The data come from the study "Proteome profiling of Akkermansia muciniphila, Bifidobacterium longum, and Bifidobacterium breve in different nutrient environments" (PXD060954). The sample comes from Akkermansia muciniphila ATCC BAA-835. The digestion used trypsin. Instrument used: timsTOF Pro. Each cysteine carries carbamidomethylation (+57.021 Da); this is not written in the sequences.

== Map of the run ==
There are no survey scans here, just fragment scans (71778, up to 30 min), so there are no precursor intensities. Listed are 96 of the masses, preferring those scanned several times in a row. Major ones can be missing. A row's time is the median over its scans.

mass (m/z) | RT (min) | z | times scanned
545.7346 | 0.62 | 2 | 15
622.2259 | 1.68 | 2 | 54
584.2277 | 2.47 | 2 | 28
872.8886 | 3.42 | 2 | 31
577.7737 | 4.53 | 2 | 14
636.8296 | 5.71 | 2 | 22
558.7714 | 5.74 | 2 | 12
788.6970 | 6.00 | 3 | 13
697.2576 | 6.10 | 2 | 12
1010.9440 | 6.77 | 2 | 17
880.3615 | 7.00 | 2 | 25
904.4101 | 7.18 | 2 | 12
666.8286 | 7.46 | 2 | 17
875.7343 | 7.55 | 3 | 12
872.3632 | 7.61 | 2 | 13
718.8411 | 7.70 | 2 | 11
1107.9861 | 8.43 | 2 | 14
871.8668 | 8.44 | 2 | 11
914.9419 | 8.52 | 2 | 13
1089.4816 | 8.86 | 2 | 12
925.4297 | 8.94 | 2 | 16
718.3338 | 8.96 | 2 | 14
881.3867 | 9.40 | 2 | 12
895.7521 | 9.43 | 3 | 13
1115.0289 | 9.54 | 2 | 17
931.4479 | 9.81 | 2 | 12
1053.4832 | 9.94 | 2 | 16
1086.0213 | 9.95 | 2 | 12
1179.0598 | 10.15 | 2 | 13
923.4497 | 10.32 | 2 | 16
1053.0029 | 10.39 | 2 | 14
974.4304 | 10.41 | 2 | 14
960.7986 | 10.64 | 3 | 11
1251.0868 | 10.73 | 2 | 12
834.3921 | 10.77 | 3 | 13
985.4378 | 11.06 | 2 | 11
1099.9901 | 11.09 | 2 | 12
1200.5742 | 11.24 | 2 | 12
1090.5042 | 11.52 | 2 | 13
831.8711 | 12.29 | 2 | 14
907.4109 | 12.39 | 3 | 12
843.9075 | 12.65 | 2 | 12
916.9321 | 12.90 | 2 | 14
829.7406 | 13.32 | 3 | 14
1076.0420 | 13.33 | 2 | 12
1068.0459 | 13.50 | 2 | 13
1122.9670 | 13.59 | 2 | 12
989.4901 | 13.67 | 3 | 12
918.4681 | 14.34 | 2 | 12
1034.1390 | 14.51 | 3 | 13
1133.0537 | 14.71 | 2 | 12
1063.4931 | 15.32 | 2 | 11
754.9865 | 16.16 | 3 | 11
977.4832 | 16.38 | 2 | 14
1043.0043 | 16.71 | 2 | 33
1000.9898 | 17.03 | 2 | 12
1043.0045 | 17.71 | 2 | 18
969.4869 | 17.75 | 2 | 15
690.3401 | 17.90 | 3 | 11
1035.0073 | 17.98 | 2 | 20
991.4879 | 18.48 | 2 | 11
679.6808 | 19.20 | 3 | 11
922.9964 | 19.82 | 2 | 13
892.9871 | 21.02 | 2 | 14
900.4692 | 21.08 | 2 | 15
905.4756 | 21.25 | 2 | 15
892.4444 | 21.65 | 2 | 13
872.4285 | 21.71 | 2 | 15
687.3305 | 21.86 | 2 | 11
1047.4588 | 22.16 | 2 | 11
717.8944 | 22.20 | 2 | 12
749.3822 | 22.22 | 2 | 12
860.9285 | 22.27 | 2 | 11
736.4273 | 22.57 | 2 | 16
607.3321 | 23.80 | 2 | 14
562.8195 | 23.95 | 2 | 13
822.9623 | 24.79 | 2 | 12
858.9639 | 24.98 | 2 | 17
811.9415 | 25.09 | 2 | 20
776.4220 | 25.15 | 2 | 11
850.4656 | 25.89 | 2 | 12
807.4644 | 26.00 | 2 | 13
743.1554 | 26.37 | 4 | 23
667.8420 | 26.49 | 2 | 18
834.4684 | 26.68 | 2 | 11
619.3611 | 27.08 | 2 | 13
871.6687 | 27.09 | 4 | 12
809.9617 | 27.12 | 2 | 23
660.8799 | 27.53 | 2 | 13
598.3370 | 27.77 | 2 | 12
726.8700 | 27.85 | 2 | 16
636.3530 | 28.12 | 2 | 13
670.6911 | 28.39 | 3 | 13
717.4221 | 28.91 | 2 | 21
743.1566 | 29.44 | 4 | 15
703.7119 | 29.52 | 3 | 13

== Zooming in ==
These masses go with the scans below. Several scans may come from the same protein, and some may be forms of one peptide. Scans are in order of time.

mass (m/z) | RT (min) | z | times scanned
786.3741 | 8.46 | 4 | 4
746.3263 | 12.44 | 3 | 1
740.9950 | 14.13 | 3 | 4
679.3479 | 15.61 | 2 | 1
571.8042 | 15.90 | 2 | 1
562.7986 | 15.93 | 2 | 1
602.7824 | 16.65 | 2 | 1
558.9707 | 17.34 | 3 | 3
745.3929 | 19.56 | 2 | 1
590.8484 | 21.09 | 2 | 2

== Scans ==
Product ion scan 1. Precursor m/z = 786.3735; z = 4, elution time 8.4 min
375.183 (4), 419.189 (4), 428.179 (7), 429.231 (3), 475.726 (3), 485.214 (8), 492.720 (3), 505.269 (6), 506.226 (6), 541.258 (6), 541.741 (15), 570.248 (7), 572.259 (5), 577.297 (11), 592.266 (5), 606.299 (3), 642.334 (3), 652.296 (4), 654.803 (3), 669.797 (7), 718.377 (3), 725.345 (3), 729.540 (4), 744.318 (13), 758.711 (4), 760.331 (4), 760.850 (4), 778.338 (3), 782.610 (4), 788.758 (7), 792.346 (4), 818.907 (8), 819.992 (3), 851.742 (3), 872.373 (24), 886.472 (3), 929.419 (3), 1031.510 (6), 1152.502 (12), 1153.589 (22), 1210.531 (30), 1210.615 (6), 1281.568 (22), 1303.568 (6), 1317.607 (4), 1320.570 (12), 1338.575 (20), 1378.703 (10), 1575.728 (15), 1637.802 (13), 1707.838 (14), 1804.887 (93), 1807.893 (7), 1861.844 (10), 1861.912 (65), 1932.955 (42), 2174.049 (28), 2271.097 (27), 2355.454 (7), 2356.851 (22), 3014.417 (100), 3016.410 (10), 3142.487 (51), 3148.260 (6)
Annotation: none
Ranked matches: none found

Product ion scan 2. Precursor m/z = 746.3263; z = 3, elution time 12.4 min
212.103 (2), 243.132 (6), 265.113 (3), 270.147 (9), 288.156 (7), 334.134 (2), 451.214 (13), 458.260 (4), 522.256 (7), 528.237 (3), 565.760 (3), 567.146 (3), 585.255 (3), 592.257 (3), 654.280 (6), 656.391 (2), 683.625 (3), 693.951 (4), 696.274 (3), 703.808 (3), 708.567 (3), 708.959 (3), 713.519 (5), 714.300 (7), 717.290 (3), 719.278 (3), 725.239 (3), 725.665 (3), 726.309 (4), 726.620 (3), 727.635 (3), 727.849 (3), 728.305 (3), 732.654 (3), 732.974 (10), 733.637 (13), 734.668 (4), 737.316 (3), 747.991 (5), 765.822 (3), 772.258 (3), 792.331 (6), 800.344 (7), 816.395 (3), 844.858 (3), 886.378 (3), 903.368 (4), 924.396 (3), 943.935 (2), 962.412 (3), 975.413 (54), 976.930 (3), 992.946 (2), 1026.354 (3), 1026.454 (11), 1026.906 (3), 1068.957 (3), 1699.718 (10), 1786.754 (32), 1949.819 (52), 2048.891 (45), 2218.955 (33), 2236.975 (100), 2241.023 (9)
Annotation: 522.256 -> y_4 | 528.237 -> y_9^2+ | 654.280 -> y_11^2+ +HD | 1699.718 -> y_14 +TQY | 1786.754 -> y_15 +S | 1949.819 -> y_16 +Y | 975.413 -> y_16^2+ | 2048.891 -> y_17 +V | 288.156 -> b_3 +TSV | 451.214 -> b_4 +Y | 458.260 -> y_4-CH4SO | 270.147 -> b_3-H2O | 2236.975 -> p
Ranked matches:
1. TSVYSTQYHDPDTGYIM[Oxidation]DK, probability 0.90

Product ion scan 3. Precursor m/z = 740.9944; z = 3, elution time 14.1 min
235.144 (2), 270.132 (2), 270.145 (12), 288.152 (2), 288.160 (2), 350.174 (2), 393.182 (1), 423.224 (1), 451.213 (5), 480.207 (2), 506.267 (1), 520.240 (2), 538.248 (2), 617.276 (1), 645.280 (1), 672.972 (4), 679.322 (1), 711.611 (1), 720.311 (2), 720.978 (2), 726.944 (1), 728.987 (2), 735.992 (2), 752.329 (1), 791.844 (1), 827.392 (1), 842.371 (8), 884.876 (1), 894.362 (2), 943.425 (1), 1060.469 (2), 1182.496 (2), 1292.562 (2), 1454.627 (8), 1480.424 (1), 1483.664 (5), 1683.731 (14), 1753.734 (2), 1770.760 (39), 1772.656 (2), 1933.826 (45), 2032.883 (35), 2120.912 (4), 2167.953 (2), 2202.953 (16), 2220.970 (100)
Against scan 2, the neutral mass is about 16.00 Da lighter. The peaks in common include that scan's b_3 and b_4. Shifted by that mass, divided by the ion's charge: that scan's y_4 to 506.267, y_9^2+ to 520.240, y_14 to 1683.731, y_15 to 1770.760, y_16 to 1933.826.
Annotation: 393.182 -> y_3 +MDK | 506.267 -> y_4 +I | 827.392 -> y_7 +TGY | 520.240 -> y_9^2+ +PD | 1454.627 -> y_12 +YHD | 791.844 -> y_13^2+ +Q | 1683.731 -> y_14 +T | 842.371 -> y_14^2+ | 1770.760 -> y_15 +S | 1933.826 -> y_16 +Y | 645.280 -> y_16^3+ | 2032.883 -> y_17 +V | 1060.469 -> y_18^2+ +S | 288.152 -> b_3 +TSV | 451.213 -> b_4 +Y | 538.248 -> b_5 +S | 1182.496 -> b_10 | 1753.734 -> y_15-NH3 | 270.145 -> b_3-H2O | 423.224 -> a_4 | 2220.970 -> p | 480.207 -> int(YSTQ)
Ranked matches:
1. TSVYSTQYHDPDTGYIMDK, probability 0.99

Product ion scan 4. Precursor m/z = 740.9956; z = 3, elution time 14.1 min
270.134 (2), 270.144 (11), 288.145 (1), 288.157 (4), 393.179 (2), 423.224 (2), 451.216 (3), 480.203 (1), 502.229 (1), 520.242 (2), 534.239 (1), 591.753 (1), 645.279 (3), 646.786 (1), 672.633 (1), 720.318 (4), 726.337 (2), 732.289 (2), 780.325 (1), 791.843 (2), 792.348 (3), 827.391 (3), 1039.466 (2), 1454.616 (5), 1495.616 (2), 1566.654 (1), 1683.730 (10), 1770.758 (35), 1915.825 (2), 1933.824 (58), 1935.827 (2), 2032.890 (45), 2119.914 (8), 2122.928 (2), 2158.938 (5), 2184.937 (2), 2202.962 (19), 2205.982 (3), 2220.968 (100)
The same precursor as scan 3 and at about the same time. Recurring here: scan 3's y_9^2+, y_12, y_13^2+, y_14, y_15, y_16, y_16^3+ and y_17.
Annotation: 393.179 -> y_3 +MDK | 726.337 -> y_6 +GYI | 827.391 -> y_7 +T | 1039.466 -> y_9 +PD | 520.242 -> y_9^2+ | 1454.616 -> y_12 +YHD | 791.843 -> y_13^2+ +Q | 1683.730 -> y_14 +T | 1770.758 -> y_15 +S | 1933.824 -> y_16 +Y | 645.279 -> y_16^3+ | 2032.890 -> y_17 +V | 2119.914 -> y_18 +S | 288.157 -> b_3 +TSV | 451.216 -> b_4 +Y | 534.239 -> b_9^2+ | 591.753 -> b_10^2+ +D | 1495.616 -> b_13 +PDT | 1915.825 -> y_16-H2O | 270.144 -> b_3-H2O | 423.224 -> a_4 | 2220.968 -> p | 480.203 -> int(YSTQ) | 792.348 -> y_13^2+ isotope
Ranked matches:
1. TSVYSTQYHDPDTGYIMDK, probability 0.99

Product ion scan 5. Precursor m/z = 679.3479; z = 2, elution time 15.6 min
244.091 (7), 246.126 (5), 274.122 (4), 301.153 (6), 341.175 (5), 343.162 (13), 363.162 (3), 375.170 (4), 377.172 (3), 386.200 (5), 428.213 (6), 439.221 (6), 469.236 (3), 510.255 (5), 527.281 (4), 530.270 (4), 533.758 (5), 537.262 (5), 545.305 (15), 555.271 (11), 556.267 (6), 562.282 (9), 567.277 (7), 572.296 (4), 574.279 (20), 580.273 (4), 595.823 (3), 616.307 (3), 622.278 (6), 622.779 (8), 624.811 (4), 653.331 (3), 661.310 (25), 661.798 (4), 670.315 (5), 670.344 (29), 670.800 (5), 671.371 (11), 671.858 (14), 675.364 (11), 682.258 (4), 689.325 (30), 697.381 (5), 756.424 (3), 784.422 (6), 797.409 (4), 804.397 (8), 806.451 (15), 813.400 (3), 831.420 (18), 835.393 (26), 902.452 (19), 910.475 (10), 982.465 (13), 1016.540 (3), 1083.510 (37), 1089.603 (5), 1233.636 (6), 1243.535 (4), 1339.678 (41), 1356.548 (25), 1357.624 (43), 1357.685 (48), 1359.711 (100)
Annotation: 574.279 -> y_5 | 661.310 -> y_6 +S | 831.420 -> y_8 +GL | 902.452 -> y_9 +A | 244.091 -> b_2 +QD | 343.162 -> b_3 +V | 527.281 -> b_5 +LA | 697.381 -> b_7 +GL | 784.422 -> b_8 +S | 556.267 -> y_5-H2O | 813.400 -> y_8-H2O | 439.221 -> b_4-NH3 | 510.255 -> b_5-NH3 | 567.277 -> b_6-NH3 | 756.424 -> a_8 | 670.344 -> p-H2O^2+ | 1357.685 -> p | 428.213 -> int(SPDK) | 469.236 -> int(PDKQ)
Ranked matches:
1. QDVLAGLSPDKQS, probability 0.99
Probable co-eluting peptide: ICTFCLTNEAK [z=2] - 274.122 -> b_2 | 375.170 -> b_3 | 562.282 -> y_5 | 675.364 -> y_6 | 835.393 -> y_7 | 982.465 -> y_8 | 1083.510 -> y_9 | 1243.535 -> y_10

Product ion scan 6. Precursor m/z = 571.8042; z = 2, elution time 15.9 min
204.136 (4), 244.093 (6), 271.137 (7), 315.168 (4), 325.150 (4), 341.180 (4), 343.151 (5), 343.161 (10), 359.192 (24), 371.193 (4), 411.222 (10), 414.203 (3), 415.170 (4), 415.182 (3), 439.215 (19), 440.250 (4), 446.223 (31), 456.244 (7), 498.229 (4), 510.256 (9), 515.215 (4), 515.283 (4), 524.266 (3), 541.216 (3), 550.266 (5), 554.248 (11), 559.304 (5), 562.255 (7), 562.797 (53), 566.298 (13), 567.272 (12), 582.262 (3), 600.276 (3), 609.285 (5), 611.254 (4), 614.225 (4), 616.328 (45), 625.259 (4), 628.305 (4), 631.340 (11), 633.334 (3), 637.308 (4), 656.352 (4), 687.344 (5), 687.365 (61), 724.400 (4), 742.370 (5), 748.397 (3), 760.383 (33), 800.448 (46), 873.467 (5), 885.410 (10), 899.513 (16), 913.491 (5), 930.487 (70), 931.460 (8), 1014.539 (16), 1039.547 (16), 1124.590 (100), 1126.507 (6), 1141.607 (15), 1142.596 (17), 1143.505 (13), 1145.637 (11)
Compared with scan 5, the neutral mass is about 215.09 Da lighter. The peaks in common include that scan's b_2 and b_3. Shifted by that mass: scan 5's y_5 to 359.192 (y_3 here), y_6 to 446.223 (y_4 here), y_8 to 616.328 (y_6 here), y_9 to 687.365 (y_7 here).
Annotation: 359.192 -> y_3 +PDK | 446.223 -> y_4 +S | 559.304 -> y_5 +L | 616.328 -> y_6 +G | 687.365 -> y_7 +A | 800.448 -> y_8 +L | 899.513 -> y_9 +V | 1014.539 -> y_10 +D | 244.093 -> b_2 +QD | 343.161 -> b_3 +V | 456.244 -> b_4 +L | 341.180 -> y_3-H2O | 325.150 -> b_3-H2O | 439.215 -> b_4-NH3 | 510.256 -> b_5-NH3 | 567.272 -> b_6-NH3 | 315.168 -> a_3 | 562.797 -> p-H2O^2+ | 1142.596 -> p
Ranked matches:
1. QDVLAGLSPDK, probability 0.99

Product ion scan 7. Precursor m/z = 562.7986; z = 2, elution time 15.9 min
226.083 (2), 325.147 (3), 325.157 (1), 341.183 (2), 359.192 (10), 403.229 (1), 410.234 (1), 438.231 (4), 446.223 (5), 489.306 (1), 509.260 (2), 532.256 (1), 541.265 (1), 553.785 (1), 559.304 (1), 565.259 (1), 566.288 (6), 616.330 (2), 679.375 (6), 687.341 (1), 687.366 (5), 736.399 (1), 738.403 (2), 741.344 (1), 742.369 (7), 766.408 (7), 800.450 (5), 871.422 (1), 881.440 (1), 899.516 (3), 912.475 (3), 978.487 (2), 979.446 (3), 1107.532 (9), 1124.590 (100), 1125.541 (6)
Against scan 6, the neutral mass is about 18.01 Da lighter. Shared peaks include scan 6's y_3, y_4, y_5, y_6, y_7, y_8 and y_9. Moved by the same mass: that scan's b_2 to 226.083, b_3 to 325.147, b_4 to 438.231.
Annotation: 359.192 -> y_3 +PDK | 446.223 -> y_4 +S | 559.304 -> y_5 +L | 616.330 -> y_6 +G | 687.366 -> y_7 +A | 800.450 -> y_8 +L | 899.516 -> y_9 +V | 226.083 -> b_2 +QD[Dehydrated] | 325.147 -> b_3 +V | 438.231 -> b_4 +L | 566.288 -> b_6 +AG | 679.375 -> b_7 +L | 766.408 -> b_8 +S | 978.487 -> b_10 +PD | 341.183 -> y_3-H2O | 1124.590 -> p
Ranked matches:
1. QD[Dehydrated]VLAGLSPDK, probability 0.90

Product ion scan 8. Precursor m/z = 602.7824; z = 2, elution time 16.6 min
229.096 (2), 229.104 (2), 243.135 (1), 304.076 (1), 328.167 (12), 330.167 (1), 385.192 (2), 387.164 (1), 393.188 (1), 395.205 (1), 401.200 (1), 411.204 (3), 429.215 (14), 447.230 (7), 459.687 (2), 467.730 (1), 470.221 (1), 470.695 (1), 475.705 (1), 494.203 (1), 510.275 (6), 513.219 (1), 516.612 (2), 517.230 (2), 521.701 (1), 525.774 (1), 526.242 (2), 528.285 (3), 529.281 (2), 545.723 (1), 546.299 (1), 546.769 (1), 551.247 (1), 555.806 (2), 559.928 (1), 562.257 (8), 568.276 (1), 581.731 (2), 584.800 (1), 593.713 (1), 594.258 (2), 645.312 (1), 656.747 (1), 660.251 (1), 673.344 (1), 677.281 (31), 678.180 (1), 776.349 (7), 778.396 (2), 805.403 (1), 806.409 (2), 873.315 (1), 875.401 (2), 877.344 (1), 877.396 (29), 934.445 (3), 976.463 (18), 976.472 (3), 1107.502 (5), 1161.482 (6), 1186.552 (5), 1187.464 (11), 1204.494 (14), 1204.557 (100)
Annotation: none
Ranked matches: none found

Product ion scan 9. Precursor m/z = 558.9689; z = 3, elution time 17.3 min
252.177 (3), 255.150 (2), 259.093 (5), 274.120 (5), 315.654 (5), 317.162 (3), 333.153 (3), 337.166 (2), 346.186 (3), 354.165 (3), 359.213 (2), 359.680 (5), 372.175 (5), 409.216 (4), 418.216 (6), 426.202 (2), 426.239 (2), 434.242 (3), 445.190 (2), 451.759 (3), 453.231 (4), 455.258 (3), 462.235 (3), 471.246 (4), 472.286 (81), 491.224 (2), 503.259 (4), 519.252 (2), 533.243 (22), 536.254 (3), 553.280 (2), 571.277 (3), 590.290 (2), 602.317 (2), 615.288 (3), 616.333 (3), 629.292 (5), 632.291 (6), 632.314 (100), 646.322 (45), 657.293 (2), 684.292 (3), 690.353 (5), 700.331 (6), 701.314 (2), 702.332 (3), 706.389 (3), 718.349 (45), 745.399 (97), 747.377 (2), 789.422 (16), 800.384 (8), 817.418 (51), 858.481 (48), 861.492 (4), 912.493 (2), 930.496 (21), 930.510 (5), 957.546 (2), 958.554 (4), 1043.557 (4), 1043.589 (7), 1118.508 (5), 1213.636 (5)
Annotation: 472.286 -> y_4 | 632.314 -> y_5 +C | 745.399 -> y_6 +I | 858.481 -> y_7 +I | 957.546 -> y_8 +V | 462.235 -> b_4 | 519.252 -> b_5 +G | 718.349 -> b_7 +QA | 359.680 -> b_7^2+ | 817.418 -> b_8 +V | 409.216 -> b_8^2+ | 930.510 -> b_9 +I | 1043.589 -> b_10 +I | 602.317 -> b_11^2+ +C | 455.258 -> y_4-NH3 | 615.288 -> y_5-NH3 | 629.292 -> b_6-H2O | 700.331 -> b_7-H2O | 701.314 -> b_7-NH3 | 800.384 -> b_8-NH3 | 912.493 -> b_9-H2O | 434.242 -> a_4 | 690.353 -> a_7 | 789.422 -> a_8 | 274.120 -> int(IC) | 333.153 -> int(FGQ)
Ranked matches:
1. GKEFGQAVIICPSLR, probability 0.99

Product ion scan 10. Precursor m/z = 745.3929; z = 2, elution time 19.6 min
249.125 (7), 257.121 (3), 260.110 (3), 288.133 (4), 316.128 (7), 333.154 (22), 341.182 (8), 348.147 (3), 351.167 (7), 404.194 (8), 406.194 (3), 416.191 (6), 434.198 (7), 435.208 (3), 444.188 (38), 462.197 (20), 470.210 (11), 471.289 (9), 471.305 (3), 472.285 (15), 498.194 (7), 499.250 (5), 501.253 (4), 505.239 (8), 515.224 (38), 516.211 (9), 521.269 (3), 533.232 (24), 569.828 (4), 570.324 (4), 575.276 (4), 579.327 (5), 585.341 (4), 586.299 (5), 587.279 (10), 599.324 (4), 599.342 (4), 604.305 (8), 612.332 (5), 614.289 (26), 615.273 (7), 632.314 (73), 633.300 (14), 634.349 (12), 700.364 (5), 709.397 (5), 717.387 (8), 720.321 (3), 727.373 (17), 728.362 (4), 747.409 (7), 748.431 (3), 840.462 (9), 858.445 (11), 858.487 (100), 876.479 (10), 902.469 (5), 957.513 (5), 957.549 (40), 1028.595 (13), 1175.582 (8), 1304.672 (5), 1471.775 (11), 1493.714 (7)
Relative to scan 9, the neutral mass is about 185.11 Da lighter. Recurring here: that scan's y_4 and y_8. Shifted by that mass: that scan's b_7 to 533.232 (b_5 here), b_8 to 632.314 (b_6 here), b_10 to 858.487 (b_8 here).
Annotation: 472.285 -> y_4 | 957.549 -> y_8 | 1028.595 -> y_9 +A | 462.197 -> b_4 | 533.232 -> b_5 +A | 632.314 -> b_6 +V | 858.487 -> b_8 +II | 569.828 -> y_10-H2O^2+ | 570.324 -> y_10-NH3^2+ | 316.128 -> b_3-H2O | 444.188 -> b_4-H2O | 515.224 -> b_5-H2O | 516.211 -> b_5-NH3 | 614.289 -> b_6-H2O | 615.273 -> b_6-NH3 | 727.373 -> b_7-H2O | 728.362 -> b_7-NH3 | 840.462 -> b_8-H2O | 249.125 -> a_2 | 505.239 -> a_5 | 604.305 -> a_6 | 333.154 -> int(FGQ) | 404.194 -> int(FGQA)
Ranked matches:
1. EFGQAVIICPSLR, probability 0.90
Probable co-eluting peptide: ALGAEGIIEYPLNK [z=2] - 471.289 -> y_4 | 499.250 -> b_6 | 612.332 -> b_7 | 876.479 -> y_7

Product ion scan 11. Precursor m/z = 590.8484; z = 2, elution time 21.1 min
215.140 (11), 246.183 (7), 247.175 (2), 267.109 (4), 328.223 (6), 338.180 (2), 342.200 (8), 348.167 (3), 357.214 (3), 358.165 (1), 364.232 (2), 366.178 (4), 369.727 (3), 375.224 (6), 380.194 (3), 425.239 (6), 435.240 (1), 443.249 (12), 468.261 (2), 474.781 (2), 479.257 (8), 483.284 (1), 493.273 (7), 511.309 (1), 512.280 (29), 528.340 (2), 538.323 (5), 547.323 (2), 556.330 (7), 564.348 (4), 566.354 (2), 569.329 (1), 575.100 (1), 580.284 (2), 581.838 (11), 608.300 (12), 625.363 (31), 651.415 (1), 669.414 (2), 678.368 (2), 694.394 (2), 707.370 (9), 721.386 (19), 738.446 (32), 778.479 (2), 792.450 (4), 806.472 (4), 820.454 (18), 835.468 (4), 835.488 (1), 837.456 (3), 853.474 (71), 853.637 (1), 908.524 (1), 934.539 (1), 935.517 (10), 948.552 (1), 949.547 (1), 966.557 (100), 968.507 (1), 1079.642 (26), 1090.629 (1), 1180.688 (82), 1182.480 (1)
Annotation: 246.183 -> y_2 +VK | 375.224 -> y_3 +E | 512.280 -> y_4 +H | 625.363 -> y_5 +L | 738.446 -> y_6 +L | 369.727 -> y_6^2+ | 853.474 -> y_7 +D | 966.557 -> y_8 +I | 1079.642 -> y_9 +L | 215.140 -> b_2 +TL | 328.223 -> b_3 +I | 443.249 -> b_4 +D | 556.330 -> b_5 +L | 669.414 -> b_6 +L | 806.472 -> b_7 +H | 935.517 -> b_8 +E | 468.261 -> b_8^2+ | 357.214 -> y_3-H2O | 835.468 -> y_7-H2O | 948.552 -> y_8-H2O | 474.781 -> y_8-H2O^2+ | 425.239 -> b_4-H2O | 538.323 -> b_5-H2O | 528.340 -> a_5 | 778.479 -> a_7 | 581.838 -> p-H2O^2+ | 1180.688 -> p | 267.109 -> int(HE) | 342.200 -> int(LID) | 348.167 -> int(HEV-H2O) | 364.232 -> int(LLH) | 366.178 -> int(HEV) | 380.194 -> int(LHE) | 479.257 -> int(DLLH) | 493.273 -> int(LLHE) | 949.547 -> y_8-H2O isotope
Ranked matches:
1. TLIDLLHEVK, probability 0.99

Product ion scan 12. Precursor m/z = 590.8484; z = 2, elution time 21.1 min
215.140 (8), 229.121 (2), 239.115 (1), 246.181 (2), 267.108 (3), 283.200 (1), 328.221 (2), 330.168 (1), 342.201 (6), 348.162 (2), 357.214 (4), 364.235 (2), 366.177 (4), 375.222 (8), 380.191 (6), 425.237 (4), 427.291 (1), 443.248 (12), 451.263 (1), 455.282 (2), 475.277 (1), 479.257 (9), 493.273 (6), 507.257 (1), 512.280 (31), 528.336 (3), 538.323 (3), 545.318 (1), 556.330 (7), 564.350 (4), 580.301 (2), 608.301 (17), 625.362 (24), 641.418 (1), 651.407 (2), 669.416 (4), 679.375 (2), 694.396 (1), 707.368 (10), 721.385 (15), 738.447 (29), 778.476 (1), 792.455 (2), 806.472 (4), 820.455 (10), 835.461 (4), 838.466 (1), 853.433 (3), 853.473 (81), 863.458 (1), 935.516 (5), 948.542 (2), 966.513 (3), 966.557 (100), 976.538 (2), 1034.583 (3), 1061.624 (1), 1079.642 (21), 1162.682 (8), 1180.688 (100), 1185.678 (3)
Same precursor as scan 11 and at about the same time. The peaks in common include scan 11's y_2, y_3, y_4, y_5, y_6, y_7, y_8 and y_9.
Annotation: 246.181 -> y_2 +VK | 375.222 -> y_3 +E | 512.280 -> y_4 +H | 625.362 -> y_5 +L | 738.447 -> y_6 +L | 853.473 -> y_7 +D | 966.557 -> y_8 +I | 1079.642 -> y_9 +L | 215.140 -> b_2 +TL | 328.221 -> b_3 +I | 443.248 -> b_4 +D | 556.330 -> b_5 +L | 669.416 -> b_6 +L | 806.472 -> b_7 +H | 935.516 -> b_8 +E | 1034.583 -> b_9 +V | 357.214 -> y_3-H2O | 835.461 -> y_7-H2O | 948.542 -> y_8-H2O | 1061.624 -> y_9-H2O | 425.237 -> b_4-H2O | 538.323 -> b_5-H2O | 651.407 -> b_6-H2O | 528.336 -> a_5 | 641.418 -> a_6 | 778.476 -> a_7 | 1180.688 -> p | 267.108 -> int(HE) | 342.201 -> int(LID) | 364.235 -> int(LLH) | 366.177 -> int(HEV) | 380.191 -> int(LHE) | 455.282 -> int(LIDL) | 479.257 -> int(DLLH) | 493.273 -> int(LLHE)
Ranked matches:
1. TLIDLLHEVK, probability 0.99

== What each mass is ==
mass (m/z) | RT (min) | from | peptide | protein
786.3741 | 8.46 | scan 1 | unknown | -
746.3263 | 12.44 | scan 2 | TSVYSTQYHDPDTGYIM[Oxidation]DK | Uncharacterized protein (B2UP04)
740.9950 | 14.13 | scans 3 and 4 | TSVYSTQYHDPDTGYIMDK | Uncharacterized protein (B2UP04)
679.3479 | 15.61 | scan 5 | QDVLAGLSPDKQS | Uncharacterized protein (B2UP04)
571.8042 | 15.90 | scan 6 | QDVLAGLSPDK | Uncharacterized protein (B2UP04)
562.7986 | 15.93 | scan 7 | QD[Dehydrated]VLAGLSPDK | Uncharacterized protein (B2UP04)
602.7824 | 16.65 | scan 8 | unknown | -
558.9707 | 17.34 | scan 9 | GKEFGQAVIICPSLR | Uncharacterized protein (B2UP04)
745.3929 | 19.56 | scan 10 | EFGQAVIICPSLR | Uncharacterized protein (B2UP04)
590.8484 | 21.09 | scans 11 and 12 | TLIDLLHEVK | Uncharacterized protein (B2UP04)

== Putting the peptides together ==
- Scans 2, 3, 4, 5, 6, 7, 9, 10, 11 and 12: 6 peptides of Uncharacterized protein (Amuc_0536, B2UP04). These scans cover residues 37-51, 70-79 and 228-259 of its 259 residues.